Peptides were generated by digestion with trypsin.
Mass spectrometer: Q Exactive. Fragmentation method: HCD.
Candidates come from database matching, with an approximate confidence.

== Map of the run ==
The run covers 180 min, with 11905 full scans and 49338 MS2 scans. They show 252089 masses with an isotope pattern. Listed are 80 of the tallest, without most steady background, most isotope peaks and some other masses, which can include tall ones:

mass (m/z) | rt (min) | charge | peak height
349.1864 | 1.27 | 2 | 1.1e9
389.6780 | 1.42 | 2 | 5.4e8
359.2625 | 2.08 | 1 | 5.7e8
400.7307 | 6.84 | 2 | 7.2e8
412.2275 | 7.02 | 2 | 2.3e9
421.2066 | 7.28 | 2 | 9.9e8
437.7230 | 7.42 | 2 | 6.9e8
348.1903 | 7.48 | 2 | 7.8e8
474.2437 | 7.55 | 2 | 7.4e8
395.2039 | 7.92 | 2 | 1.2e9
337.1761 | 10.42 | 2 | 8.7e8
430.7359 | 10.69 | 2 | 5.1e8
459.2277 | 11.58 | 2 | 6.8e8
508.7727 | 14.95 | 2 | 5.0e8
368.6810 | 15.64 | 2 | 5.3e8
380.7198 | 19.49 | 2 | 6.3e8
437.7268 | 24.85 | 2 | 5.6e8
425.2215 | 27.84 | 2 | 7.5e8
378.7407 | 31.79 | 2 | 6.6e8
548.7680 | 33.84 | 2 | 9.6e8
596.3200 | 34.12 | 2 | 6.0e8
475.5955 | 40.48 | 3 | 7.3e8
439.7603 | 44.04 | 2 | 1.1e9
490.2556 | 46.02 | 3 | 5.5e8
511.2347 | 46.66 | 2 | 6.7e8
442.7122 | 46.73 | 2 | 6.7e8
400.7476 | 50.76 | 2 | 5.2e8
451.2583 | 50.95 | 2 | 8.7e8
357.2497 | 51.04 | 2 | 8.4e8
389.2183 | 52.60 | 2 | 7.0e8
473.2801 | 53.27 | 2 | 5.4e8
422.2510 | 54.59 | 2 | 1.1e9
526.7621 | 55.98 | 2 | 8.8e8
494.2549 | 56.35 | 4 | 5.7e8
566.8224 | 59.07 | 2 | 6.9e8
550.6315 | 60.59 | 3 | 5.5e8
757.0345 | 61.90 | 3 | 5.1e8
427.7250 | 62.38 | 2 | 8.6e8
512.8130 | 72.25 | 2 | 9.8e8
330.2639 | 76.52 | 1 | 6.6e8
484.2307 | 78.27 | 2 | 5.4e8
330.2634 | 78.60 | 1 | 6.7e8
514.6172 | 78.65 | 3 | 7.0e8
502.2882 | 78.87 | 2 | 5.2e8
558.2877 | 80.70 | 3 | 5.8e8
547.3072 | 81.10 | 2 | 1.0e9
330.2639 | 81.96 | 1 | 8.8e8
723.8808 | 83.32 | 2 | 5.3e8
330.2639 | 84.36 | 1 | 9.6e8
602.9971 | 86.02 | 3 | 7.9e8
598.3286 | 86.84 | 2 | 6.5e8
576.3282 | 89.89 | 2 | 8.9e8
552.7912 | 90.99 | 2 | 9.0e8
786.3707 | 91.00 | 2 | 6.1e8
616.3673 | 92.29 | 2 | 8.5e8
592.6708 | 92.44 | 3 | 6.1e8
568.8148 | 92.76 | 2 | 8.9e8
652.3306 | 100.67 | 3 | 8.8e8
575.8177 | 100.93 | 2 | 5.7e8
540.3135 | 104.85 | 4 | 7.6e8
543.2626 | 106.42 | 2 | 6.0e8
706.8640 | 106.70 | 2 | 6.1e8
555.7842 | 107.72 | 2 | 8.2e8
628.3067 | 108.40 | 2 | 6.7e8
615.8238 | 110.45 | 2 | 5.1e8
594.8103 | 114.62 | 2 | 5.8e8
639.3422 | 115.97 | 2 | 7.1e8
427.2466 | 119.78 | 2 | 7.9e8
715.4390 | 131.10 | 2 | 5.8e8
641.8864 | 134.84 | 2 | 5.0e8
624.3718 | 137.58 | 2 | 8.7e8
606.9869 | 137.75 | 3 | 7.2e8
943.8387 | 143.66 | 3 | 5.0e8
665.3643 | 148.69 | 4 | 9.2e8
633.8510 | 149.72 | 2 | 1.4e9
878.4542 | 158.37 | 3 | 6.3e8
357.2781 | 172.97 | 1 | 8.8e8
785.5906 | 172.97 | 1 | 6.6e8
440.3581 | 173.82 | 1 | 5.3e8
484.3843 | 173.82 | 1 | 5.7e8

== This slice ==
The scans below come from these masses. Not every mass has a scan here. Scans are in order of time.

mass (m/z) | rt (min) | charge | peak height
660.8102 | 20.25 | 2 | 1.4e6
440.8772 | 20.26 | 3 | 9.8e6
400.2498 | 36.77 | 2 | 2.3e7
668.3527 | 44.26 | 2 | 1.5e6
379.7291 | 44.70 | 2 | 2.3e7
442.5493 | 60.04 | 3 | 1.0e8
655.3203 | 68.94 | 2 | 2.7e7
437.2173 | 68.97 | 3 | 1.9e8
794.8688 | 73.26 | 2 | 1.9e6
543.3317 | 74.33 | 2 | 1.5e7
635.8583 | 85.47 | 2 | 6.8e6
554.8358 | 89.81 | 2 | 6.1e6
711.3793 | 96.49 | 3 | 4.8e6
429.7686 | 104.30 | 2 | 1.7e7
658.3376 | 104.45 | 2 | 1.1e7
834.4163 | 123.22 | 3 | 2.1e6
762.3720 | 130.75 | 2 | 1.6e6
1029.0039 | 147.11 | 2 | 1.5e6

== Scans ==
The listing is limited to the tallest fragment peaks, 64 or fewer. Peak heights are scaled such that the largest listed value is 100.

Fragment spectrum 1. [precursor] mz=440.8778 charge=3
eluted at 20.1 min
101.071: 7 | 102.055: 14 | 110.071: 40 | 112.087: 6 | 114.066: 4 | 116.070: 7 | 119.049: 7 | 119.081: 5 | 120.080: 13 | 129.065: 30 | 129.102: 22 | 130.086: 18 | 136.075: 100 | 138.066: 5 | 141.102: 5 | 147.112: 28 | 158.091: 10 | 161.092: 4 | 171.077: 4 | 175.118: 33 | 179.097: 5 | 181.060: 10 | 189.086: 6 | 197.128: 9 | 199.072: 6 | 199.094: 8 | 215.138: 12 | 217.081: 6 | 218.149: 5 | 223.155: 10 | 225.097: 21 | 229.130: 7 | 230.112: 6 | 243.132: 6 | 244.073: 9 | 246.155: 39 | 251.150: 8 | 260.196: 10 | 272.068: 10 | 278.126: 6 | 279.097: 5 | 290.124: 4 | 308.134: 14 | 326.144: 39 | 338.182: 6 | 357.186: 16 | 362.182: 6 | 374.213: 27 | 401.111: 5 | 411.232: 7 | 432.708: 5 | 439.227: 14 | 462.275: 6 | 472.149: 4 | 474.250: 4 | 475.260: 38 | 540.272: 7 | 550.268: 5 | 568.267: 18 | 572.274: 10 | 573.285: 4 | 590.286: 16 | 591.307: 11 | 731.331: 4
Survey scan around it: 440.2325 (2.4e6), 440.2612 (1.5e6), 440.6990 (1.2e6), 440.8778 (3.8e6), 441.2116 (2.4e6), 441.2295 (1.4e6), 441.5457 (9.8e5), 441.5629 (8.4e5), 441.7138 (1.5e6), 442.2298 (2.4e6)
Candidates, best first:
* TSHIEYDTQAR, probability 99%
Fragment ions:
101.071: 7 Q immonium | 102.055: 14 E immonium | 110.071: 40 H immonium | 112.087: 6 R-NH3 immonium | 114.066: 4 unassigned | 116.070: 7 unassigned | 119.049: 7 unassigned | 119.081: 5 unassigned | 120.080: 13 unassigned | 129.065: 30 unassigned | 129.102: 22 unassigned | 130.086: 18 unassigned | 136.075: 100 Y immonium | 138.066: 5 unassigned | 141.102: 5 unassigned | 147.112: 28 unassigned | 158.091: 10 y1-NH3 | 161.092: 4 a2 | 171.077: 4 b2-H2O | 175.118: 33 y1 | 179.097: 5 y3-NH3++ | 181.060: 10 unassigned | 189.086: 6 b2 | 197.128: 9 unassigned | 199.072: 6 internal-DT-H2O | 199.094: 8 unassigned | 215.138: 12 internal-IE-CO | 217.081: 6 internal-DT | 218.149: 5 unassigned | 223.155: 10 internal-HI-CO | 225.097: 21 internal-SH | 229.130: 7 y2-NH3 | 230.112: 6 internal-TQ | 243.132: 6 internal-IE | 244.073: 9 unassigned | 246.155: 39 y2 | 251.150: 8 internal-HI | 260.196: 10 unassigned | 272.068: 10 unassigned | 278.126: 6 unassigned | 279.097: 5 internal-YD | 290.124: 4 unassigned | 308.134: 14 b3-H2O | 326.144: 39 b3 | 338.182: 6 internal-SHI | 357.186: 16 y3-NH3 | 362.182: 6 unassigned | 374.213: 27 y3 | 401.111: 5 unassigned | 411.232: 7 a4 | 432.708: 5 unassigned | 439.227: 14 b4 | 462.275: 6 unassigned | 472.149: 4 unassigned | 474.250: 4 unassigned | 475.260: 38 y4 | 540.272: 7 a5 | 550.268: 5 unassigned | 568.267: 18 b5 | 572.274: 10 y5-H2O | 573.285: 4 unassigned | 590.286: 16 y5 | 591.307: 11 unassigned | 731.331: 4 b6

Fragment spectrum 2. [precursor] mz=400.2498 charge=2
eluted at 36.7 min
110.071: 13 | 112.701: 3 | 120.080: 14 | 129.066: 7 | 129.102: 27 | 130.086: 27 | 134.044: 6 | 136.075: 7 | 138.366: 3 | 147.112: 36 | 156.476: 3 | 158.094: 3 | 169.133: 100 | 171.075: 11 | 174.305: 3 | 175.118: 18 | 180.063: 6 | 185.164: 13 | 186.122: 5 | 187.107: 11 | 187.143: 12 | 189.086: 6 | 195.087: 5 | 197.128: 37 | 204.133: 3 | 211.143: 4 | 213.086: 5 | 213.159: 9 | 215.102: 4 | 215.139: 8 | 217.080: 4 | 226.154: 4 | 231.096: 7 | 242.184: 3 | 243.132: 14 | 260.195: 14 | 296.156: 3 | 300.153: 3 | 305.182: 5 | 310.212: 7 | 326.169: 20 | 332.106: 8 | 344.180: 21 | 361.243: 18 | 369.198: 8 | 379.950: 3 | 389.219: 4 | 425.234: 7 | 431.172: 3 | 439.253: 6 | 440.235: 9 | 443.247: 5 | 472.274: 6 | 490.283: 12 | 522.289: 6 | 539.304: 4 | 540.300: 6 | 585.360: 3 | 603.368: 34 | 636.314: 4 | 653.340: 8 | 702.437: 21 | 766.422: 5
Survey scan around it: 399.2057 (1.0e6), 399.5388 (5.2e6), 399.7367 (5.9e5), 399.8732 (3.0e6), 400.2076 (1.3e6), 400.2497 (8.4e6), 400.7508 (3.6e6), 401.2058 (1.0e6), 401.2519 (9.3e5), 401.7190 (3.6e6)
Candidates, best first:
* PVIETIK, probability 99%
Fragment ions:
110.071: 13 unassigned | 112.701: 3 unassigned | 120.080: 14 unassigned | 129.066: 7 unassigned | 129.102: 27 y1-H2O | 130.086: 27 y1-NH3 | 134.044: 6 unassigned | 136.075: 7 unassigned | 138.366: 3 unassigned | 147.112: 36 y1 | 156.476: 3 unassigned | 158.094: 3 unassigned | 169.133: 100 a2 | 171.075: 11 unassigned | 174.305: 3 unassigned | 175.118: 18 unassigned | 180.063: 6 unassigned | 185.164: 13 internal-VI-CO | 186.122: 5 unassigned | 187.107: 11 unassigned | 187.143: 12 internal-TI-CO | 189.086: 6 unassigned | 195.087: 5 unassigned | 197.128: 37 b2 | 204.133: 3 unassigned | 211.143: 4 unassigned | 213.086: 5 internal-ET-H2O | 213.159: 9 internal-VI | 215.102: 4 unassigned | 215.139: 8 internal-TI | 217.080: 4 unassigned | 226.154: 4 unassigned | 231.096: 7 internal-ET | 242.184: 3 y2-H2O | 243.132: 14 internal-IE | 260.195: 14 y2 | 296.156: 3 unassigned | 300.153: 3 unassigned | 305.182: 5 unassigned | 310.212: 7 b3 | 326.169: 20 internal-IET-H2O | 332.106: 8 unassigned | 344.180: 21 internal-IET | 361.243: 18 y3 | 369.198: 8 unassigned | 379.950: 3 unassigned | 389.219: 4 unassigned | 425.234: 7 unassigned | 431.172: 3 unassigned | 439.253: 6 b4 | 440.235: 9 unassigned | 443.247: 5 internal-VIET | 472.274: 6 y4-H2O | 490.283: 12 y4 | 522.289: 6 b5-H2O | 539.304: 4 unassigned | 540.300: 6 b5 | 585.360: 3 y5-H2O | 603.368: 34 y5 | 636.314: 4 unassigned | 653.340: 8 unassigned | 702.437: 21 y6 | 766.422: 5 unassigned

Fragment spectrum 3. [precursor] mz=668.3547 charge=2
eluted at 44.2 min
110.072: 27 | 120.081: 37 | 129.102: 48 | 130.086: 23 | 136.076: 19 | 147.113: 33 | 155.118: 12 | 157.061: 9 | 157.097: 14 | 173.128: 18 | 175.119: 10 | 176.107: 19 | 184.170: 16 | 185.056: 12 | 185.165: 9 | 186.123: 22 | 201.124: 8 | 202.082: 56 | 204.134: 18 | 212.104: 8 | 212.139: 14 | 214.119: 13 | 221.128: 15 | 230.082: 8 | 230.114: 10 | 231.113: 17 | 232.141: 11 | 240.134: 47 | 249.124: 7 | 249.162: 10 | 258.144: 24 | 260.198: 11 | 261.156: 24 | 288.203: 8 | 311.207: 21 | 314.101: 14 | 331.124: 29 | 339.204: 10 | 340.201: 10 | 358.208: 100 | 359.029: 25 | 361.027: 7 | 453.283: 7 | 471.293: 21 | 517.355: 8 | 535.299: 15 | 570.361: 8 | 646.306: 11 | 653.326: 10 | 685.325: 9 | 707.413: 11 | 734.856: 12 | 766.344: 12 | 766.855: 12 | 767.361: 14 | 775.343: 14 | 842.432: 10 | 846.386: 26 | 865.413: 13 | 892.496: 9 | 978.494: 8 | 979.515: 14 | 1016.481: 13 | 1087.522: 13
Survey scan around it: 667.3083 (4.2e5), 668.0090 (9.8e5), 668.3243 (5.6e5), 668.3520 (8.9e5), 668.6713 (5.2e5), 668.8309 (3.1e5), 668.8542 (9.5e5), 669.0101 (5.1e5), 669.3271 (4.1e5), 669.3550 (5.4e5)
Candidates, best first:
* SNELNAHVLPGGK, probability 99%
Fragment ions:
110.072: 27 H immonium | 120.081: 37 unassigned | 129.102: 48 y1-H2O | 130.086: 23 y1-NH3 | 136.076: 19 unassigned | 147.113: 33 y1 | 155.118: 12 unassigned | 157.061: 9 unassigned | 157.097: 14 unassigned | 173.128: 18 unassigned | 175.119: 10 unassigned | 176.107: 19 unassigned | 184.170: 16 unassigned | 185.056: 12 b2-NH3 | 185.165: 9 unassigned | 186.123: 22 y2-H2O | 201.124: 8 unassigned | 202.082: 56 b2 | 204.134: 18 y2 | 212.104: 8 internal-PGG | 212.139: 14 unassigned | 214.119: 13 unassigned | 221.128: 15 unassigned | 230.082: 8 unassigned | 230.114: 10 unassigned | 231.113: 17 unassigned | 232.141: 11 unassigned | 240.134: 47 unassigned | 249.124: 7 unassigned | 249.162: 10 unassigned | 258.144: 24 unassigned | 260.198: 11 unassigned | 261.156: 24 y3 | 288.203: 8 unassigned | 311.207: 21 unassigned | 314.101: 14 b3-NH3 | 331.124: 29 b3 | 339.204: 10 unassigned | 340.201: 10 unassigned | 358.208: 100 y4 | 359.029: 25 unassigned | 361.027: 7 unassigned | 453.283: 7 unassigned | 471.293: 21 y5 | 517.355: 8 unassigned | 535.299: 15 unassigned | 570.361: 8 y6 | 646.306: 11 unassigned | 653.326: 10 unassigned | 685.325: 9 unassigned | 707.413: 11 y7 | 734.856: 12 unassigned | 766.344: 12 b7 | 766.855: 12 unassigned | 767.361: 14 unassigned | 775.343: 14 unassigned | 842.432: 10 unassigned | 846.386: 26 unassigned | 865.413: 13 b8 | 892.496: 9 y9 | 978.494: 8 b9 | 979.515: 14 unassigned | 1016.481: 13 unassigned | 1087.522: 13 unassigned

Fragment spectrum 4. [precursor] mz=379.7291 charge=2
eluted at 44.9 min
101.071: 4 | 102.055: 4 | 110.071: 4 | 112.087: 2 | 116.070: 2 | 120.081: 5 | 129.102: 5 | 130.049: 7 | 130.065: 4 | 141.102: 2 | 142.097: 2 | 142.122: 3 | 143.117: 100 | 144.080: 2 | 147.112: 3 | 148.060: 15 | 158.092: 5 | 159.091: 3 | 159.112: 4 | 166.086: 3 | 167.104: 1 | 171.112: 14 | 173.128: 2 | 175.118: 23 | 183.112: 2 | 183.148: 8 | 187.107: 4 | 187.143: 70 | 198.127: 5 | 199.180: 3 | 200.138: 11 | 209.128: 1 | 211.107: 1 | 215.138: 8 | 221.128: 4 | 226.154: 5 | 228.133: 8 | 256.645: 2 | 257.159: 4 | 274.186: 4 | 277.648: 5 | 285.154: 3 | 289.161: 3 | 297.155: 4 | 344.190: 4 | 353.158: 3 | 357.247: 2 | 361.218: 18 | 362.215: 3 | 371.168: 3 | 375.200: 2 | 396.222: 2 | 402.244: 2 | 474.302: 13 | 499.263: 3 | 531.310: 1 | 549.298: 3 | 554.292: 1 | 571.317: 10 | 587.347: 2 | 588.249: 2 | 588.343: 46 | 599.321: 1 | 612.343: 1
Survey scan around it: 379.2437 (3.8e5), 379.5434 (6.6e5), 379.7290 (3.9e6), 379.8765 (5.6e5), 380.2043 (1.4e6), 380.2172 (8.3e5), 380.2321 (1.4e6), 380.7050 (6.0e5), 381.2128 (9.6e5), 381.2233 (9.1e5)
Candidates, best first:
* GINLSVR, probability 75%
Fragment ions:
101.071: 4 unassigned | 102.055: 4 unassigned | 110.071: 4 unassigned | 112.087: 2 R-NH3 immonium | 116.070: 2 unassigned | 120.081: 5 unassigned | 129.102: 5 unassigned | 130.049: 7 unassigned | 130.065: 4 unassigned | 141.102: 2 unassigned | 142.097: 2 unassigned | 142.122: 3 unassigned | 143.117: 100 a2 | 144.080: 2 unassigned | 147.112: 3 unassigned | 148.060: 15 unassigned | 158.092: 5 y1-NH3 | 159.091: 3 unassigned | 159.112: 4 internal-SV-CO | 166.086: 3 unassigned | 167.104: 1 unassigned | 171.112: 14 b2 | 173.128: 2 unassigned | 175.118: 23 y1 | 183.112: 2 unassigned | 183.148: 8 unassigned | 187.107: 4 internal-SV | 187.143: 70 unassigned | 198.127: 5 unassigned | 199.180: 3 unassigned | 200.138: 11 internal-IN-CO | 209.128: 1 unassigned | 211.107: 1 unassigned | 215.138: 8 unassigned | 221.128: 4 unassigned | 226.154: 5 unassigned | 228.133: 8 internal-IN | 256.645: 2 unassigned | 257.159: 4 a3 | 274.186: 4 y2 | 277.648: 5 unassigned | 285.154: 3 b3 | 289.161: 3 unassigned | 297.155: 4 unassigned | 344.190: 4 y3-NH3 | 353.158: 3 unassigned | 357.247: 2 unassigned | 361.218: 18 y3 | 362.215: 3 unassigned | 371.168: 3 unassigned | 375.200: 2 unassigned | 396.222: 2 unassigned | 402.244: 2 unassigned | 474.302: 13 y4 | 499.263: 3 unassigned | 531.310: 1 unassigned | 549.298: 3 unassigned | 554.292: 1 unassigned | 571.317: 10 y5-NH3 | 587.347: 2 unassigned | 588.249: 2 unassigned | 588.343: 46 y5 | 599.321: 1 unassigned | 612.343: 1 unassigned

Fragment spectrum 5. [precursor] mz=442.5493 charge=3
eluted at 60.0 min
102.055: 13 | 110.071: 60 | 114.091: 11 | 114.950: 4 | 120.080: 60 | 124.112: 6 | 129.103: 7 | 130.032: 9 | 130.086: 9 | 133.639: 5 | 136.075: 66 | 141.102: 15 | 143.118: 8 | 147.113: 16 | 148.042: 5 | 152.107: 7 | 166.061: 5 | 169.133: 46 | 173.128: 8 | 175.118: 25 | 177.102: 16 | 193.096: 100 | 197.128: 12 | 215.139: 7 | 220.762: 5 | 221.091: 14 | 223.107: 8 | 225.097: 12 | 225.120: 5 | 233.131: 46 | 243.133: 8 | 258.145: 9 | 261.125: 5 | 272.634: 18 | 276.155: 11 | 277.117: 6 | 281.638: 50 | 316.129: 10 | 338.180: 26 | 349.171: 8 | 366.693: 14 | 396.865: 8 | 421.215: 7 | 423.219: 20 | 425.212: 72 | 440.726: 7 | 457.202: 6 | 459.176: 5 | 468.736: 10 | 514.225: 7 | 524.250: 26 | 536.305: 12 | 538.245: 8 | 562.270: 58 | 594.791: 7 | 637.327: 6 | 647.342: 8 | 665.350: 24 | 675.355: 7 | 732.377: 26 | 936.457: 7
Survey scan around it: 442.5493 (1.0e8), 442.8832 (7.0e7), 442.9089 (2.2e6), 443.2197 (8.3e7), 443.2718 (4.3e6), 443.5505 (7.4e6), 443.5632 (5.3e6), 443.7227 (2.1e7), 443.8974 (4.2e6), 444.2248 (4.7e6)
Candidates, best first:
* M(ox)IEGFGIHSYR, probability 99%
Fragment ions:
102.055: 13 E immonium | 110.071: 60 H immonium | 114.091: 11 unassigned | 114.950: 4 unassigned | 120.080: 60 F immonium | 124.112: 6 unassigned | 129.103: 7 unassigned | 130.032: 9 unassigned | 130.086: 9 unassigned | 133.639: 5 unassigned | 136.075: 66 Y immonium | 141.102: 15 unassigned | 143.118: 8 unassigned | 147.113: 16 unassigned | 148.042: 5 unassigned | 152.107: 7 unassigned | 166.061: 5 unassigned | 169.133: 46 unassigned | 173.128: 8 unassigned | 175.118: 25 y1 | 177.102: 16 unassigned | 193.096: 100 unassigned | 197.128: 12 b2-CH4SO | 215.139: 7 internal-IE-CO | 220.762: 5 unassigned | 221.091: 14 unassigned | 223.107: 8 unassigned | 225.097: 12 internal-HS | 225.120: 5 internal-IE-H2O | 233.131: 46 a2 | 243.133: 8 internal-IE | 258.145: 9 unassigned | 261.125: 5 b2 | 272.634: 18 y4-H2O++ | 276.155: 11 unassigned | 277.117: 6 unassigned | 281.638: 50 y4++ | 316.129: 10 unassigned | 338.180: 26 y2 | 349.171: 8 unassigned | 366.693: 14 y6++ | 396.865: 8 unassigned | 421.215: 7 precursor-CH4SO+++ | 423.219: 20 unassigned | 425.212: 72 y3 | 440.726: 7 unassigned | 457.202: 6 unassigned | 459.176: 5 unassigned | 468.736: 10 y8++ | 514.225: 7 unassigned | 524.250: 26 y9-H2O++ | 536.305: 12 unassigned | 538.245: 8 unassigned | 562.270: 58 y4 | 594.791: 7 unassigned | 637.327: 6 unassigned | 647.342: 8 unassigned | 665.350: 24 unassigned | 675.355: 7 y5 | 732.377: 26 y6 | 936.457: 7 y8

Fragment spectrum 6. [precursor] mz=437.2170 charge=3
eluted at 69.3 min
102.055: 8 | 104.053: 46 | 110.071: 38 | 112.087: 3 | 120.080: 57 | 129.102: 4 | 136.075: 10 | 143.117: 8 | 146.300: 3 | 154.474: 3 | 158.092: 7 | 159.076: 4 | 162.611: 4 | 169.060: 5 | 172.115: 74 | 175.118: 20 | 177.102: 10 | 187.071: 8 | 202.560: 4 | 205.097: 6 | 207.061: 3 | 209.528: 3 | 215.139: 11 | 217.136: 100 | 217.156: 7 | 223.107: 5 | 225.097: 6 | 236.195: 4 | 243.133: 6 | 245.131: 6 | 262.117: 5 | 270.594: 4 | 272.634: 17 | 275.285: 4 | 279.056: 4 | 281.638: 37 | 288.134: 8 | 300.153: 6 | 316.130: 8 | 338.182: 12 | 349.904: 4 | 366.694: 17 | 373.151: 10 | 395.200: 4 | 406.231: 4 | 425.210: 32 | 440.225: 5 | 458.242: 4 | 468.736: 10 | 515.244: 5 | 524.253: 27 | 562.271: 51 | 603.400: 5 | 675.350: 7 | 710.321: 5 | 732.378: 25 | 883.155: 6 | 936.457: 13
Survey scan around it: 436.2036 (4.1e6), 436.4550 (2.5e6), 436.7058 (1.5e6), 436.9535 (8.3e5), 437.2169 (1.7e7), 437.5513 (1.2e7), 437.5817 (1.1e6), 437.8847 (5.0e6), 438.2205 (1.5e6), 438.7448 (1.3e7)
Against scan 5, this peptide measures about 16.00 Da lighter. Shared peaks include that scan's y3, y4, y4++, y5, y6, y6++, y8 and y8++. Moved by the same mass: that scan's b2 to 245.13.
Candidates, best first:
* MIEGFGIHSYR, probability 99%
Fragment ions:
102.055: 8 E immonium | 104.053: 46 M immonium | 110.071: 38 H immonium | 112.087: 3 R-NH3 immonium | 120.080: 57 F immonium | 129.102: 4 unassigned | 136.075: 10 Y immonium | 143.117: 8 unassigned | 146.300: 3 unassigned | 154.474: 3 unassigned | 158.092: 7 y1-NH3 | 159.076: 4 internal-EG-CO | 162.611: 4 unassigned | 169.060: 5 internal-EG-H2O | 172.115: 74 unassigned | 175.118: 20 y1 | 177.102: 10 internal-GF-CO | 187.071: 8 internal-EG | 202.560: 4 unassigned | 205.097: 6 internal-GF | 207.061: 3 unassigned | 209.528: 3 unassigned | 215.139: 11 internal-IE-CO | 217.136: 100 a2 | 217.156: 7 unassigned | 223.107: 5 unassigned | 225.097: 6 internal-HS | 236.195: 4 unassigned | 243.133: 6 internal-IE | 245.131: 6 b2 | 262.117: 5 internal-GFG | 270.594: 4 unassigned | 272.634: 17 y4-H2O++ | 275.285: 4 unassigned | 279.056: 4 unassigned | 281.638: 37 y4++ | 288.134: 8 unassigned | 300.153: 6 internal-IEG | 316.130: 8 unassigned | 338.182: 12 y2 | 349.904: 4 unassigned | 366.694: 17 y6++ | 373.151: 10 unassigned | 395.200: 4 internal-GIHS | 406.231: 4 unassigned | 425.210: 32 y3 | 440.225: 5 y7++ | 458.242: 4 unassigned | 468.736: 10 y8++ | 515.244: 5 unassigned | 524.253: 27 y9-H2O++ | 562.271: 51 y4 | 603.400: 5 unassigned | 675.350: 7 y5 | 710.321: 5 unassigned | 732.378: 25 y6 | 883.155: 6 unassigned | 936.457: 13 y8

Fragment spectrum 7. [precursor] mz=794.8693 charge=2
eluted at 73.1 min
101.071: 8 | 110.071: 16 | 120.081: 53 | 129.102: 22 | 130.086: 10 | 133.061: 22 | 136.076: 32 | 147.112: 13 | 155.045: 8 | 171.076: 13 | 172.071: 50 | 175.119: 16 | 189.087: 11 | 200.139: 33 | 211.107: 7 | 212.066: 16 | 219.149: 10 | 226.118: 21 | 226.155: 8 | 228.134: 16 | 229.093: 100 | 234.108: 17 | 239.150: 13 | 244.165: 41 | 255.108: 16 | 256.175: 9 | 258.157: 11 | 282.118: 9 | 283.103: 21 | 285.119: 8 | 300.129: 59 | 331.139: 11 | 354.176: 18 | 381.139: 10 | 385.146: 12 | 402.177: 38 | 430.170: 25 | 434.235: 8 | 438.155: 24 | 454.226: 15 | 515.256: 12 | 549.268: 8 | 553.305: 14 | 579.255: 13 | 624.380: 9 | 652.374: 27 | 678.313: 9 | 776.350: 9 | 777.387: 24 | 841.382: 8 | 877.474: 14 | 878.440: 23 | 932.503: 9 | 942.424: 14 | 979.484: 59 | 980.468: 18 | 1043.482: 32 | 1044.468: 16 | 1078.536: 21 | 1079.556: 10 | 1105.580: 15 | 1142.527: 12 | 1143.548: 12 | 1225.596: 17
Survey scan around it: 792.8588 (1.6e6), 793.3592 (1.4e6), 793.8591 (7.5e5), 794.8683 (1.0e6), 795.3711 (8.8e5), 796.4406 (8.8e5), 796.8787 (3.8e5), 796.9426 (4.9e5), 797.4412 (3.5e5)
Candidates, best first:
* NGGAFVTTYVQEM(ox)R, probability 99%
Fragment ions:
101.071: 8 Q immonium | 110.071: 16 unassigned | 120.081: 53 F immonium | 129.102: 22 unassigned | 130.086: 10 unassigned | 133.061: 22 unassigned | 136.076: 32 Y immonium | 147.112: 13 unassigned | 155.045: 8 b2-NH3 | 171.076: 13 unassigned | 172.071: 50 b2 | 175.119: 16 y1 | 189.087: 11 unassigned | 200.139: 33 unassigned | 211.107: 7 unassigned | 212.066: 16 b3-NH3 | 219.149: 10 unassigned | 226.118: 21 unassigned | 226.155: 8 unassigned | 228.134: 16 unassigned | 229.093: 100 b3 | 234.108: 17 unassigned | 239.150: 13 unassigned | 244.165: 41 unassigned | 255.108: 16 unassigned | 256.175: 9 unassigned | 258.157: 11 y2-CH4SO | 282.118: 9 b4-H2O | 283.103: 21 b4-NH3 | 285.119: 8 unassigned | 300.129: 59 b4 | 331.139: 11 unassigned | 354.176: 18 unassigned | 381.139: 10 unassigned | 385.146: 12 unassigned | 402.177: 38 unassigned | 430.170: 25 b5-NH3 | 434.235: 8 unassigned | 438.155: 24 unassigned | 454.226: 15 unassigned | 515.256: 12 y4-CH4SO | 549.268: 8 unassigned | 553.305: 14 unassigned | 579.255: 13 y4 | 624.380: 9 unassigned | 652.374: 27 unassigned | 678.313: 9 unassigned | 776.350: 9 unassigned | 777.387: 24 y6-CH4SO | 841.382: 8 y6 | 877.474: 14 unassigned | 878.440: 23 y7-CH4SO | 932.503: 9 unassigned | 942.424: 14 y7 | 979.484: 59 y8-CH4SO | 980.468: 18 unassigned | 1043.482: 32 y8 | 1044.468: 16 unassigned | 1078.536: 21 unassigned | 1079.556: 10 unassigned | 1105.580: 15 unassigned | 1142.527: 12 unassigned | 1143.548: 12 unassigned | 1225.596: 17 unassigned

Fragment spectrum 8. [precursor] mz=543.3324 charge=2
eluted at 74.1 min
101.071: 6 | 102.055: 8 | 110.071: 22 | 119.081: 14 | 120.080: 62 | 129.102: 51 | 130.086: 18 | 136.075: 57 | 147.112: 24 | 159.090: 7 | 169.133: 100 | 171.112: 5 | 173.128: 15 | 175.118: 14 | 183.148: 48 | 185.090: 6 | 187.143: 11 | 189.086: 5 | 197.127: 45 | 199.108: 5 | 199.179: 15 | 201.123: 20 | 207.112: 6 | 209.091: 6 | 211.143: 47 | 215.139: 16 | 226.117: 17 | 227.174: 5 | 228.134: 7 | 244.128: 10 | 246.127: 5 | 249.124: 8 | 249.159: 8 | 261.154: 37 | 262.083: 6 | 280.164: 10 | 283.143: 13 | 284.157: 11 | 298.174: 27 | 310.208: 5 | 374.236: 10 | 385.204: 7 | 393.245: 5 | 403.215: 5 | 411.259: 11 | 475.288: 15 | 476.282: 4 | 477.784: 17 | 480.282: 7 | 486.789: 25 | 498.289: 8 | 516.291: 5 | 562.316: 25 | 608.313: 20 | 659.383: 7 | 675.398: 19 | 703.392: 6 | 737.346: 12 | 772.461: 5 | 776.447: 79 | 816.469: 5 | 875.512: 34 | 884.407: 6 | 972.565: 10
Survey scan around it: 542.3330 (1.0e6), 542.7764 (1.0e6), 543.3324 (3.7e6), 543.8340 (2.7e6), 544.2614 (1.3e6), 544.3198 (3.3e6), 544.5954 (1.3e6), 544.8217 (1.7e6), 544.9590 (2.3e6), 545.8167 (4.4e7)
Candidates, best first:
* LPVTLSTLNK, probability 99%
Fragment ions:
101.071: 6 unassigned | 102.055: 8 unassigned | 110.071: 22 unassigned | 119.081: 14 unassigned | 120.080: 62 unassigned | 129.102: 51 y1-H2O | 130.086: 18 y1-NH3 | 136.075: 57 unassigned | 147.112: 24 y1 | 159.090: 7 unassigned | 169.133: 100 unassigned | 171.112: 5 unassigned | 173.128: 15 unassigned | 175.118: 14 unassigned | 183.148: 48 a2 | 185.090: 6 unassigned | 187.143: 11 unassigned | 189.086: 5 unassigned | 197.127: 45 unassigned | 199.108: 5 unassigned | 199.179: 15 unassigned | 201.123: 20 unassigned | 207.112: 6 unassigned | 209.091: 6 unassigned | 211.143: 47 b2 | 215.139: 16 unassigned | 226.117: 17 unassigned | 227.174: 5 unassigned | 228.134: 7 unassigned | 244.128: 10 y2-NH3 | 246.127: 5 unassigned | 249.124: 8 unassigned | 249.159: 8 unassigned | 261.154: 37 y2 | 262.083: 6 unassigned | 280.164: 10 internal-PVT-H2O | 283.143: 13 unassigned | 284.157: 11 unassigned | 298.174: 27 internal-PVT | 310.208: 5 b3 | 374.236: 10 y3 | 385.204: 7 unassigned | 393.245: 5 b4-H2O | 403.215: 5 internal-TLST | 411.259: 11 b4 | 475.288: 15 y4 | 476.282: 4 unassigned | 477.784: 17 y9-H2O++ | 480.282: 7 unassigned | 486.789: 25 y9++ | 498.289: 8 internal-PVTLS | 516.291: 5 unassigned | 562.316: 25 y5 | 608.313: 20 unassigned | 659.383: 7 unassigned | 675.398: 19 y6 | 703.392: 6 unassigned | 737.346: 12 unassigned | 772.461: 5 unassigned | 776.447: 79 y7 | 816.469: 5 unassigned | 875.512: 34 y8 | 884.407: 6 unassigned | 972.565: 10 y9

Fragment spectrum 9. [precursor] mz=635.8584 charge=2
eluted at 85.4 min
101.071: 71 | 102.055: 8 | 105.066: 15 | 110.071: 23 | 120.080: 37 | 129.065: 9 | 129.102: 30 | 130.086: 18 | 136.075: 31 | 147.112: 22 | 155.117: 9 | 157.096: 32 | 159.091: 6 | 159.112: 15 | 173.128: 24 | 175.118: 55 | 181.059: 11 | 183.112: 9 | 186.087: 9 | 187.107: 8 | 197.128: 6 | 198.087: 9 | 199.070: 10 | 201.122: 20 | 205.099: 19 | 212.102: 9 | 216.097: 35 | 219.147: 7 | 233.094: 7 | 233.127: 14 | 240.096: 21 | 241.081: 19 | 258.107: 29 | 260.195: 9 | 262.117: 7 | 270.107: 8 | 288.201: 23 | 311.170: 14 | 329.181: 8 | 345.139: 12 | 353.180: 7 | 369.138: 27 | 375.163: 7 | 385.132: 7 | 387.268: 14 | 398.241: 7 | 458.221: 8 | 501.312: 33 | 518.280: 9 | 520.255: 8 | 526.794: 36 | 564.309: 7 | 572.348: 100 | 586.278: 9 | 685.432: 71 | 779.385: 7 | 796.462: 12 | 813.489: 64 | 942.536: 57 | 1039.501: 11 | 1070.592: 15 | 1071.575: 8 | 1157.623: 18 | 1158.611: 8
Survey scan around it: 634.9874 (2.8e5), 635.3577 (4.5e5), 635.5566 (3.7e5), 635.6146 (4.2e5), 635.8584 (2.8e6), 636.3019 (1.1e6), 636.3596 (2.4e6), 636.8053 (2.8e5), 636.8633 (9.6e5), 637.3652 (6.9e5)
Candidates, best first:
* ISQEQLANVLR, probability 99%
Fragment ions:
101.071: 71 Q immonium | 102.055: 8 E immonium | 105.066: 15 unassigned | 110.071: 23 unassigned | 120.080: 37 unassigned | 129.065: 9 unassigned | 129.102: 30 unassigned | 130.086: 18 unassigned | 136.075: 31 unassigned | 147.112: 22 unassigned | 155.117: 9 unassigned | 157.096: 32 unassigned | 159.091: 6 unassigned | 159.112: 15 unassigned | 173.128: 24 a2 | 175.118: 55 y1 | 181.059: 11 unassigned | 183.112: 9 b2-H2O | 186.087: 9 internal-AN | 187.107: 8 unassigned | 197.128: 6 unassigned | 198.087: 9 internal-SQ-H2O | 199.070: 10 unassigned | 201.122: 20 b2 | 205.099: 19 unassigned | 212.102: 9 unassigned | 216.097: 35 internal-SQ | 219.147: 7 unassigned | 233.094: 7 unassigned | 233.127: 14 unassigned | 240.096: 21 internal-QE-H2O | 241.081: 19 unassigned | 258.107: 29 internal-QE | 260.195: 9 unassigned | 262.117: 7 unassigned | 270.107: 8 unassigned | 288.201: 23 y2 | 311.170: 14 b3-H2O | 329.181: 8 b3 | 345.139: 12 internal-SQE | 353.180: 7 unassigned | 369.138: 27 unassigned | 375.163: 7 unassigned | 385.132: 7 unassigned | 387.268: 14 y3 | 398.241: 7 internal-LANV | 458.221: 8 b4 | 501.312: 33 y4 | 518.280: 9 unassigned | 520.255: 8 unassigned | 526.794: 36 y9-H2O++ | 564.309: 7 unassigned | 572.348: 100 y5 | 586.278: 9 b5 | 685.432: 71 y6 | 779.385: 7 unassigned | 796.462: 12 y7-NH3 | 813.489: 64 y7 | 942.536: 57 y8 | 1039.501: 11 unassigned | 1070.592: 15 y9 | 1071.575: 8 unassigned | 1157.623: 18 y10 | 1158.611: 8 unassigned

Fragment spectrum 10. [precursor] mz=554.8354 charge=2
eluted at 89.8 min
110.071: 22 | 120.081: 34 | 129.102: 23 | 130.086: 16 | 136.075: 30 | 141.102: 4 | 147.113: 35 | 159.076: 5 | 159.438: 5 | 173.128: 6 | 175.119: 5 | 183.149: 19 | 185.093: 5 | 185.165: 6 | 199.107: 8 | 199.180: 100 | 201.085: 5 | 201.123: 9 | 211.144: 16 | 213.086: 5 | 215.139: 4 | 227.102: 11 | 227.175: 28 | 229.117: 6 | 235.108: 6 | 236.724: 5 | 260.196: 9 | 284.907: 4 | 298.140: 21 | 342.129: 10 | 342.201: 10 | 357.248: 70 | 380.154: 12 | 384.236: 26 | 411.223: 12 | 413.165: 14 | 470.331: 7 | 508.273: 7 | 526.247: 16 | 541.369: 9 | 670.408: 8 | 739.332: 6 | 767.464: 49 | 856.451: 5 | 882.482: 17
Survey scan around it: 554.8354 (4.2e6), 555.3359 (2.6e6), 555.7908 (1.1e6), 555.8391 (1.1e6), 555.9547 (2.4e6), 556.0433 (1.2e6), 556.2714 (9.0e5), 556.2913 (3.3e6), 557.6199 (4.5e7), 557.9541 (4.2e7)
Candidates, best first:
* ILDPEALPIK, probability 99%
Fragment ions:
110.071: 22 unassigned | 120.081: 34 unassigned | 129.102: 23 y1-H2O | 130.086: 16 y1-NH3 | 136.075: 30 unassigned | 141.102: 4 unassigned | 147.113: 35 y1 | 159.076: 5 unassigned | 159.438: 5 unassigned | 173.128: 6 unassigned | 175.119: 5 unassigned | 183.149: 19 internal-LP-CO | 185.093: 5 internal-DP-CO | 185.165: 6 unassigned | 199.107: 8 internal-PE-CO | 199.180: 100 a2 | 201.085: 5 internal-EA | 201.123: 9 internal-LD-CO | 211.144: 16 internal-LP | 213.086: 5 internal-DP | 215.139: 4 unassigned | 227.102: 11 internal-PE | 227.175: 28 b2 | 229.117: 6 internal-LD | 235.108: 6 unassigned | 236.724: 5 unassigned | 260.196: 9 y2 | 284.907: 4 unassigned | 298.140: 21 internal-PEA | 342.129: 10 internal-DPE | 342.201: 10 b3 | 357.248: 70 y3 | 380.154: 12 unassigned | 384.236: 26 y7++ | 411.223: 12 internal-PEAL | 413.165: 14 internal-DPEA | 470.331: 7 y4 | 508.273: 7 internal-PEALP | 526.247: 16 unassigned | 541.369: 9 y5 | 670.408: 8 y6 | 739.332: 6 unassigned | 767.464: 49 y7 | 856.451: 5 unassigned | 882.482: 17 y8

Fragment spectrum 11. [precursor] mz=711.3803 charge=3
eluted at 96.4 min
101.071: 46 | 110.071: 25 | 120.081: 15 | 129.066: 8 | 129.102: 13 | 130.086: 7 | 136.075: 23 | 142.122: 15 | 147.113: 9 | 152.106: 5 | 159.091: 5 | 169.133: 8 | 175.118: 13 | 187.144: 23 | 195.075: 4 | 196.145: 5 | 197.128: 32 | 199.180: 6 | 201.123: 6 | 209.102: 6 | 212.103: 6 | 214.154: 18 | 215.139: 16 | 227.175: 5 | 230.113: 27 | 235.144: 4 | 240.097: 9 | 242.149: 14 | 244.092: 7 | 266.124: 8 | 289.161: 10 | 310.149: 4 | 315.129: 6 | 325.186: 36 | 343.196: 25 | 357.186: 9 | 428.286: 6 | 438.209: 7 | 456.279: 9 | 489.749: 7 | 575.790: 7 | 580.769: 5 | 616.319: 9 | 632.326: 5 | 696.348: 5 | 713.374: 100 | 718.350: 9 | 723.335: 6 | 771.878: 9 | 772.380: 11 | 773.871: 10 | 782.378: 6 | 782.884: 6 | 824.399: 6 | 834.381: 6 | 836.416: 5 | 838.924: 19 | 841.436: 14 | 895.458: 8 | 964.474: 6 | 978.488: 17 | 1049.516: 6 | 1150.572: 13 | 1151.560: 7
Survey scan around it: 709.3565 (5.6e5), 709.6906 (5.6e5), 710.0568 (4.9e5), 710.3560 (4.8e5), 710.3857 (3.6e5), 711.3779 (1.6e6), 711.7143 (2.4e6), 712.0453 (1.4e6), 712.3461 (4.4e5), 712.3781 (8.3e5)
Candidates, best first:
* LTQILQDAVTAHQPPMVGGR, probability 99%
Fragment ions:
101.071: 46 Q immonium | 110.071: 25 H immonium | 120.081: 15 unassigned | 129.066: 8 unassigned | 129.102: 13 unassigned | 130.086: 7 unassigned | 136.075: 23 unassigned | 142.122: 15 unassigned | 147.113: 9 unassigned | 152.106: 5 unassigned | 159.091: 5 unassigned | 169.133: 8 unassigned | 175.118: 13 y1 | 187.144: 23 a2 | 195.075: 4 unassigned | 196.145: 5 unassigned | 197.128: 32 b2-H2O | 199.180: 6 internal-IL-CO | 201.123: 6 internal-VT | 209.102: 6 internal-AH | 212.103: 6 internal-TQ-H2O | 214.154: 18 internal-QI-CO | 215.139: 16 b2 | 227.175: 5 internal-IL | 230.113: 27 internal-TQ | 235.144: 4 unassigned | 240.097: 9 unassigned | 242.149: 14 internal-QI | 244.092: 7 internal-QD | 266.124: 8 internal-HQ | 289.161: 10 y3 | 310.149: 4 internal-TAH | 315.129: 6 internal-QDA | 325.186: 36 b3-H2O | 343.196: 25 b3 | 357.186: 9 y7++ | 428.286: 6 a4 | 438.209: 7 internal-TAHQ | 456.279: 9 b4 | 489.749: 7 y9++ | 575.790: 7 y11++ | 580.769: 5 unassigned | 616.319: 9 y6 | 632.326: 5 unassigned | 696.348: 5 y7-NH3 | 713.374: 100 y7 | 718.350: 9 y14++ | 723.335: 6 unassigned | 771.878: 9 unassigned | 772.380: 11 unassigned | 773.871: 10 y15-NH3++ | 782.378: 6 y15++ | 782.884: 6 y15++ iso1 | 824.399: 6 y8-NH3 | 834.381: 6 unassigned | 836.416: 5 unassigned | 838.924: 19 y16++ | 841.436: 14 y8 | 895.458: 8 y17++ | 964.474: 6 unassigned | 978.488: 17 y9 | 1049.516: 6 y10 | 1150.572: 13 y11 | 1151.560: 7 unassigned

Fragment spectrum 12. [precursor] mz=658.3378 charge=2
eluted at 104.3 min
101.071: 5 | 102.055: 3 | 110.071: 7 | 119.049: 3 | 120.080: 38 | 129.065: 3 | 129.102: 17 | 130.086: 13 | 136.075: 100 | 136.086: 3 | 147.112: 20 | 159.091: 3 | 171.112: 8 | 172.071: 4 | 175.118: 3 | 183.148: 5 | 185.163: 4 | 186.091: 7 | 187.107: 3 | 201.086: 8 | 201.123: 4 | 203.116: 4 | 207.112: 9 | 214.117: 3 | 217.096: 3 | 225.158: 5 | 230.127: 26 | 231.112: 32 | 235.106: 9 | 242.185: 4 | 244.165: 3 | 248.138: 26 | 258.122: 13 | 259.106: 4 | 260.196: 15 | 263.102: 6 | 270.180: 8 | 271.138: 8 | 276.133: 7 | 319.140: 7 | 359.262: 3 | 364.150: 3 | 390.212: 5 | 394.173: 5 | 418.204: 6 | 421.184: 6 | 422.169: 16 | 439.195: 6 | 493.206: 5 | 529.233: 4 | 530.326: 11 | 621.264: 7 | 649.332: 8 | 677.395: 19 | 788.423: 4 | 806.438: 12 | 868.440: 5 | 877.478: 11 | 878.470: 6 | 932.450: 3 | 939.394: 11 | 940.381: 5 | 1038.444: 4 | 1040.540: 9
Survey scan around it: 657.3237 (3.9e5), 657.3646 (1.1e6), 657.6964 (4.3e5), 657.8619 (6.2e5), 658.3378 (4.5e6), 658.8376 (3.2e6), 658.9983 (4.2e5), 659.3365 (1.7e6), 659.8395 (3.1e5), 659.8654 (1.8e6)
Candidates, best first:
* QFYAEFGNVLK, probability 99%
Fragment ions:
101.071: 5 a1 | 102.055: 3 E immonium | 110.071: 7 unassigned | 119.049: 3 unassigned | 120.080: 38 F immonium | 129.065: 3 unassigned | 129.102: 17 y1-H2O | 130.086: 13 y1-NH3 | 136.075: 100 Y immonium | 136.086: 3 unassigned | 147.112: 20 y1 | 159.091: 3 unassigned | 171.112: 8 unassigned | 172.071: 4 internal-GN | 175.118: 3 unassigned | 183.148: 5 unassigned | 185.163: 4 unassigned | 186.091: 7 unassigned | 187.107: 3 unassigned | 201.086: 8 internal-AE | 201.123: 4 unassigned | 203.116: 4 unassigned | 207.112: 9 internal-YA-CO | 214.117: 3 internal-NV | 217.096: 3 unassigned | 225.158: 5 unassigned | 230.127: 26 unassigned | 231.112: 32 unassigned | 235.106: 9 internal-YA | 242.185: 4 y2-H2O | 244.165: 3 unassigned | 248.138: 26 a2 | 258.122: 13 b2-H2O | 259.106: 4 b2-NH3 | 260.196: 15 y2 | 263.102: 6 unassigned | 270.180: 8 unassigned | 271.138: 8 internal-GNV | 276.133: 7 b2 | 319.140: 7 internal-FGN | 359.262: 3 y3 | 364.150: 3 internal-YAE | 390.212: 5 unassigned | 394.173: 5 unassigned | 418.204: 6 internal-FGNV | 421.184: 6 b3-H2O | 422.169: 16 b3-NH3 | 439.195: 6 b3 | 493.206: 5 b4-NH3 | 529.233: 4 unassigned | 530.326: 11 y5 | 621.264: 7 b5-H2O | 649.332: 8 precursor-H2O++ | 677.395: 19 y6 | 788.423: 4 y7-H2O | 806.438: 12 y7 | 868.440: 5 unassigned | 877.478: 11 y8 | 878.470: 6 unassigned | 932.450: 3 unassigned | 939.394: 11 b8-H2O | 940.381: 5 b8-NH3 | 1038.444: 4 unassigned | 1040.540: 9 y9

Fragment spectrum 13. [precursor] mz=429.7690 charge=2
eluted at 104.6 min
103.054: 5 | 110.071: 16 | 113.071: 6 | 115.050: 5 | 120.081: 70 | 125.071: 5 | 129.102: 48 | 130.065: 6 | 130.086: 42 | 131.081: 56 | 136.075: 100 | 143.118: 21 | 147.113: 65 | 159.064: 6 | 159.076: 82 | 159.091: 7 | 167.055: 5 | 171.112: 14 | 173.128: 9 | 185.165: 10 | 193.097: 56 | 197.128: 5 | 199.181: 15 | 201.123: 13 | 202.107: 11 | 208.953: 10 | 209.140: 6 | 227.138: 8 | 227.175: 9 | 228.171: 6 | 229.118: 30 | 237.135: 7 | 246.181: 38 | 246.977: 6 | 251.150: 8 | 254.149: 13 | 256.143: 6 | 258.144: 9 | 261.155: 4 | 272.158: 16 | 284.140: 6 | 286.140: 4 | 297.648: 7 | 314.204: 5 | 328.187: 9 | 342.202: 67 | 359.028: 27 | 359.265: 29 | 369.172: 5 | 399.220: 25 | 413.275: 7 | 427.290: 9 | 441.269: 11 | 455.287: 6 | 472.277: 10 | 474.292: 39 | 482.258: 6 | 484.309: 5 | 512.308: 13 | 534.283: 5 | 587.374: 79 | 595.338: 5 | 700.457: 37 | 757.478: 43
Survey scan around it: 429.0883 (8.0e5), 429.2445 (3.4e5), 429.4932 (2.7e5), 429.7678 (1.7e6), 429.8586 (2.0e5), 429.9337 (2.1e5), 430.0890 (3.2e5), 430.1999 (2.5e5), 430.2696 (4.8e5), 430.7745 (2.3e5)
Candidates, best first:
* TGLLDLVK, probability 98%
Fragment ions:
103.054: 5 unassigned | 110.071: 16 unassigned | 113.071: 6 unassigned | 115.050: 5 unassigned | 120.081: 70 unassigned | 125.071: 5 unassigned | 129.102: 48 y1-H2O | 130.065: 6 unassigned | 130.086: 42 y1-NH3 | 131.081: 56 a2 | 136.075: 100 unassigned | 143.118: 21 internal-GL-CO | 147.113: 65 y1 | 159.064: 6 unassigned | 159.076: 82 b2 | 159.091: 7 unassigned | 167.055: 5 unassigned | 171.112: 14 internal-GL | 173.128: 9 unassigned | 185.165: 10 unassigned | 193.097: 56 unassigned | 197.128: 5 unassigned | 199.181: 15 internal-LL-CO | 201.123: 13 internal-LD-CO | 202.107: 11 unassigned | 208.953: 10 unassigned | 209.140: 6 unassigned | 227.138: 8 unassigned | 227.175: 9 internal-LL | 228.171: 6 y2-H2O | 229.118: 30 internal-LD | 237.135: 7 unassigned | 246.181: 38 y2 | 246.977: 6 unassigned | 251.150: 8 unassigned | 254.149: 13 b3-H2O | 256.143: 6 unassigned | 258.144: 9 unassigned | 261.155: 4 unassigned | 272.158: 16 b3 | 284.140: 6 unassigned | 286.140: 4 unassigned | 297.648: 7 unassigned | 314.204: 5 unassigned | 328.187: 9 internal-DLV | 342.202: 67 internal-LLD | 359.028: 27 unassigned | 359.265: 29 y3 | 369.172: 5 unassigned | 399.220: 25 internal-GLLD | 413.275: 7 unassigned | 427.290: 9 unassigned | 441.269: 11 internal-LDLV | 455.287: 6 internal-LLDL | 472.277: 10 unassigned | 474.292: 39 y4 | 482.258: 6 b5-H2O | 484.309: 5 unassigned | 512.308: 13 unassigned | 534.283: 5 unassigned | 587.374: 79 y5 | 595.338: 5 b6-H2O | 700.457: 37 y6 | 757.478: 43 y7

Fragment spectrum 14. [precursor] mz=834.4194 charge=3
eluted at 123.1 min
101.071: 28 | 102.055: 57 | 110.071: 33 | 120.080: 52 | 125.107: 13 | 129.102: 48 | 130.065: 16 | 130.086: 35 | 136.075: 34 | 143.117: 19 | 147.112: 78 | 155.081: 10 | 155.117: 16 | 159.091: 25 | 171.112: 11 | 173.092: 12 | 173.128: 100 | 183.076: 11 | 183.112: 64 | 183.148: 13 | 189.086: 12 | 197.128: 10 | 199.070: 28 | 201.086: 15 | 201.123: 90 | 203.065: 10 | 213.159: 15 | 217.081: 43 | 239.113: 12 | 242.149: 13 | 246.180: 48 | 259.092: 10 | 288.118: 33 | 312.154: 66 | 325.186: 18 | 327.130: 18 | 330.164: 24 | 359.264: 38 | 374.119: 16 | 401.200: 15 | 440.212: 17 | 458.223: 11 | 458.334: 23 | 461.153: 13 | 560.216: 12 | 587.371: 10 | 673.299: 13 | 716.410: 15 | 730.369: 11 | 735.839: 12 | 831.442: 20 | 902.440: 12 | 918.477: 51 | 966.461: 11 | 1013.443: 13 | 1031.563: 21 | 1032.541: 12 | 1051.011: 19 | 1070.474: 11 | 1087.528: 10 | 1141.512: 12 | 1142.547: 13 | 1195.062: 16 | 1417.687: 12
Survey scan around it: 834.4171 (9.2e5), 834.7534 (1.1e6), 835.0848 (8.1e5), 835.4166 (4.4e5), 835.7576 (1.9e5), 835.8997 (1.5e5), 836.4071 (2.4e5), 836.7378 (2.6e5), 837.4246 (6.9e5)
Candidates, best first:
* LSEAGIETHFEQQLSDEEVLVK, probability 99%
Fragment ions:
101.071: 28 Q immonium | 102.055: 57 E immonium | 110.071: 33 H immonium | 120.080: 52 F immonium | 125.107: 13 unassigned | 129.102: 48 y1-H2O | 130.065: 16 unassigned | 130.086: 35 y1-NH3 | 136.075: 34 unassigned | 143.117: 19 internal-GI-CO | 147.112: 78 y1 | 155.081: 10 unassigned | 155.117: 16 unassigned | 159.091: 25 unassigned | 171.112: 11 internal-GI | 173.092: 12 internal-EA-CO | 173.128: 100 a2 | 183.076: 11 internal-EA-H2O | 183.112: 64 b2-H2O | 183.148: 13 unassigned | 189.086: 12 internal-SE-CO | 197.128: 10 unassigned | 199.070: 28 internal-SE-H2O | 201.086: 15 internal-EA | 201.123: 90 b2 | 203.065: 10 internal-SD | 213.159: 15 internal-VL | 217.081: 43 internal-SE | 239.113: 12 internal-TH | 242.149: 13 internal-QL | 246.180: 48 y2 | 259.092: 10 internal-EE | 288.118: 33 internal-SEA | 312.154: 66 b3-H2O | 325.186: 18 unassigned | 327.130: 18 unassigned | 330.164: 24 b3 | 359.264: 38 y3 | 374.119: 16 internal-DEE | 401.200: 15 b4 | 440.212: 17 b5-H2O | 458.223: 11 b5 | 458.334: 23 y4 | 461.153: 13 internal-SDEE | 560.216: 12 unassigned | 587.371: 10 y5 | 673.299: 13 unassigned | 716.410: 15 y6 | 730.369: 11 unassigned | 735.839: 12 b13++ | 831.442: 20 y7 | 902.440: 12 unassigned | 918.477: 51 y8 | 966.461: 11 unassigned | 1013.443: 13 b18-H2O++ | 1031.563: 21 y9 | 1032.541: 12 unassigned | 1051.011: 19 y18++ | 1070.474: 11 unassigned | 1087.528: 10 unassigned | 1141.512: 12 unassigned | 1142.547: 13 y20-NH3++ | 1195.062: 16 unassigned | 1417.687: 12 unassigned

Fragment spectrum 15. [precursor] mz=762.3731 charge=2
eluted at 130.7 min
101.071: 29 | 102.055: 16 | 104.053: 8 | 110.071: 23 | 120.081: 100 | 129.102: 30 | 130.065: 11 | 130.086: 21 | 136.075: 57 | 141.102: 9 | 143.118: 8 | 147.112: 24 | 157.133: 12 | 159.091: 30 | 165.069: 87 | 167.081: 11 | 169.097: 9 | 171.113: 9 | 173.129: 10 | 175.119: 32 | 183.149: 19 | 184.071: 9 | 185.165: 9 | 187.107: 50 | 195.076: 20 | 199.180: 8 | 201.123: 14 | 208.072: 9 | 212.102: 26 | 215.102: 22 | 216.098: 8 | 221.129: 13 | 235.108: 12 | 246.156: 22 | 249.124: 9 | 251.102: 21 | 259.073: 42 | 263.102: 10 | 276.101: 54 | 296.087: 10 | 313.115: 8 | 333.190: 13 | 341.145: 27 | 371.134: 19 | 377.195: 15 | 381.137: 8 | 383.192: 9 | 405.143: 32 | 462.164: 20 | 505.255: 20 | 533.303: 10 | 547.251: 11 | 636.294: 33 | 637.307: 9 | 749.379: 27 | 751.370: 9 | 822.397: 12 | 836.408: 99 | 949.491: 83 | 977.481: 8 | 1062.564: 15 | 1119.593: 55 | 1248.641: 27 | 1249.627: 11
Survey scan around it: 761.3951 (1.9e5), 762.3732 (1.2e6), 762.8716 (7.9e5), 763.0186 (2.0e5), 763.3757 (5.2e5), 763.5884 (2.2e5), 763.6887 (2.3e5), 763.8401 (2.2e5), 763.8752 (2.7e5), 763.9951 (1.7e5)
Candidates, best first:
* M(ox)QEGLLSLMQMAR, probability 99%
Fragment ions:
101.071: 29 Q immonium | 102.055: 16 E immonium | 104.053: 8 M immonium | 110.071: 23 unassigned | 120.081: 100 unassigned | 129.102: 30 unassigned | 130.065: 11 unassigned | 130.086: 21 unassigned | 136.075: 57 unassigned | 141.102: 9 unassigned | 143.118: 8 unassigned | 147.112: 24 unassigned | 157.133: 12 unassigned | 159.091: 30 unassigned | 165.069: 87 unassigned | 167.081: 11 unassigned | 169.097: 9 unassigned | 171.113: 9 unassigned | 173.129: 10 unassigned | 175.119: 32 y1 | 183.149: 19 unassigned | 184.071: 9 unassigned | 185.165: 9 unassigned | 187.107: 50 unassigned | 195.076: 20 unassigned | 199.180: 8 unassigned | 201.123: 14 unassigned | 208.072: 9 unassigned | 212.102: 26 b2-CH4SO | 215.102: 22 unassigned | 216.098: 8 unassigned | 221.129: 13 unassigned | 235.108: 12 unassigned | 246.156: 22 y2 | 249.124: 9 unassigned | 251.102: 21 unassigned | 259.073: 42 b2-NH3 | 263.102: 10 unassigned | 276.101: 54 b2 | 296.087: 10 unassigned | 313.115: 8 unassigned | 333.190: 13 unassigned | 341.145: 27 b3-CH4SO | 371.134: 19 unassigned | 377.195: 15 y3 | 381.137: 8 unassigned | 383.192: 9 unassigned | 405.143: 32 b3 | 462.164: 20 b4 | 505.255: 20 y4 | 533.303: 10 unassigned | 547.251: 11 unassigned | 636.294: 33 y5 | 637.307: 9 unassigned | 749.379: 27 y6 | 751.370: 9 unassigned | 822.397: 12 unassigned | 836.408: 99 y7 | 949.491: 83 y8 | 977.481: 8 unassigned | 1062.564: 15 y9 | 1119.593: 55 y10 | 1248.641: 27 y11 | 1249.627: 11 unassigned

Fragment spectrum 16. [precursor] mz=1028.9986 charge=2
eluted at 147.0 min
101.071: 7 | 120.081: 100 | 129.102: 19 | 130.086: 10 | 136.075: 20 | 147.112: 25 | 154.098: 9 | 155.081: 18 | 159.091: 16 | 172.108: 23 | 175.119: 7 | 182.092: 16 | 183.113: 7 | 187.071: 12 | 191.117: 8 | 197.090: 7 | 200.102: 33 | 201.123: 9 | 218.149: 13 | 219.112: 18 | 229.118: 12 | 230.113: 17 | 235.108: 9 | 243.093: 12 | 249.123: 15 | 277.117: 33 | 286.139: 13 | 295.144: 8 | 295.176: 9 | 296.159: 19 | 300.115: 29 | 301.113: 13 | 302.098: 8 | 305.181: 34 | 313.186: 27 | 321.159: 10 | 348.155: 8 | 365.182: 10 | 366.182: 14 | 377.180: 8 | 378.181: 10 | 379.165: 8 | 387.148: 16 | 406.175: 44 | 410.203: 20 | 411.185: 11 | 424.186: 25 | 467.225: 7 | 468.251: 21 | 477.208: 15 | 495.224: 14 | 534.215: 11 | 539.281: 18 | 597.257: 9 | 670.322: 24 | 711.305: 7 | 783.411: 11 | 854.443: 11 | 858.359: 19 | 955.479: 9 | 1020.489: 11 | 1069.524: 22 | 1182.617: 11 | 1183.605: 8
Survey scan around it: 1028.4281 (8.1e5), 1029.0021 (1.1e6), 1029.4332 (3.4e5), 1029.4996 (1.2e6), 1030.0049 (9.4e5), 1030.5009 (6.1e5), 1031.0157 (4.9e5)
Candidates, best first:
* QALDGENFINTAIMAYSAK, probability 99%
Fragment ions:
101.071: 7 a1 | 120.081: 100 F immonium | 129.102: 19 y1-H2O | 130.086: 10 y1-NH3 | 136.075: 20 Y immonium | 147.112: 25 y1 | 154.098: 9 unassigned | 155.081: 18 unassigned | 159.091: 16 unassigned | 172.108: 23 a2 | 175.119: 7 unassigned | 182.092: 16 b2-H2O | 183.113: 7 unassigned | 187.071: 12 internal-GE | 191.117: 8 unassigned | 197.090: 7 unassigned | 200.102: 33 b2 | 201.123: 9 y2-NH3 | 218.149: 13 y2 | 219.112: 18 unassigned | 229.118: 12 internal-LD | 230.113: 17 unassigned | 235.108: 9 internal-AY | 243.093: 12 unassigned | 249.123: 15 unassigned | 277.117: 33 unassigned | 286.139: 13 internal-LDG | 295.144: 8 unassigned | 295.176: 9 b3-H2O | 296.159: 19 b3-NH3 | 300.115: 29 unassigned | 301.113: 13 internal-GEN | 302.098: 8 internal-DGE | 305.181: 34 y3 | 313.186: 27 b3 | 321.159: 10 unassigned | 348.155: 8 unassigned | 365.182: 10 unassigned | 366.182: 14 unassigned | 377.180: 8 unassigned | 378.181: 10 unassigned | 379.165: 8 unassigned | 387.148: 16 unassigned | 406.175: 44 unassigned | 410.203: 20 b4-H2O | 411.185: 11 b4-NH3 | 424.186: 25 unassigned | 467.225: 7 b5-H2O | 468.251: 21 unassigned | 477.208: 15 unassigned | 495.224: 14 unassigned | 534.215: 11 unassigned | 539.281: 18 y5 | 597.257: 9 b6-NH3 | 670.322: 24 y6 | 711.305: 7 unassigned | 783.411: 11 y7 | 854.443: 11 y8 | 858.359: 19 b8-NH3 | 955.479: 9 y9 | 1020.489: 11 precursor-NH3++ | 1069.524: 22 y10 | 1182.617: 11 y11 | 1183.605: 8 unassigned

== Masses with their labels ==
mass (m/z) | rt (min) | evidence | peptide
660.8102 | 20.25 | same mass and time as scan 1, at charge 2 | TSHIEYDTQAR
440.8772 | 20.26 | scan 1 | TSHIEYDTQAR
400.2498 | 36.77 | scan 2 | PVIETIK
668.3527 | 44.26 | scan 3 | SNELNAHVLPGGK
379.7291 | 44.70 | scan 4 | GINLSVR (uncertain)
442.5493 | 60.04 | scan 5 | M(ox)IEGFGIHSYR
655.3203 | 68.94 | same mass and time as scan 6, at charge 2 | MIEGFGIHSYR
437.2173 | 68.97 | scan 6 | MIEGFGIHSYR
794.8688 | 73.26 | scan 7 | NGGAFVTTYVQEM(ox)R
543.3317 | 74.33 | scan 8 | LPVTLSTLNK
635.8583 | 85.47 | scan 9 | ISQEQLANVLR
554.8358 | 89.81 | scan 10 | ILDPEALPIK
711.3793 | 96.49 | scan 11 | LTQILQDAVTAHQPPMVGGR
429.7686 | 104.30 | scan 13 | TGLLDLVK
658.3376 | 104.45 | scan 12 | QFYAEFGNVLK
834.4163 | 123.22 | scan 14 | LSEAGIETHFEQQLSDEEVLVK
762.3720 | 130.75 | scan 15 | M(ox)QEGLLSLMQMAR
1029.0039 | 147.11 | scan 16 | QALDGENFINTAIMAYSAK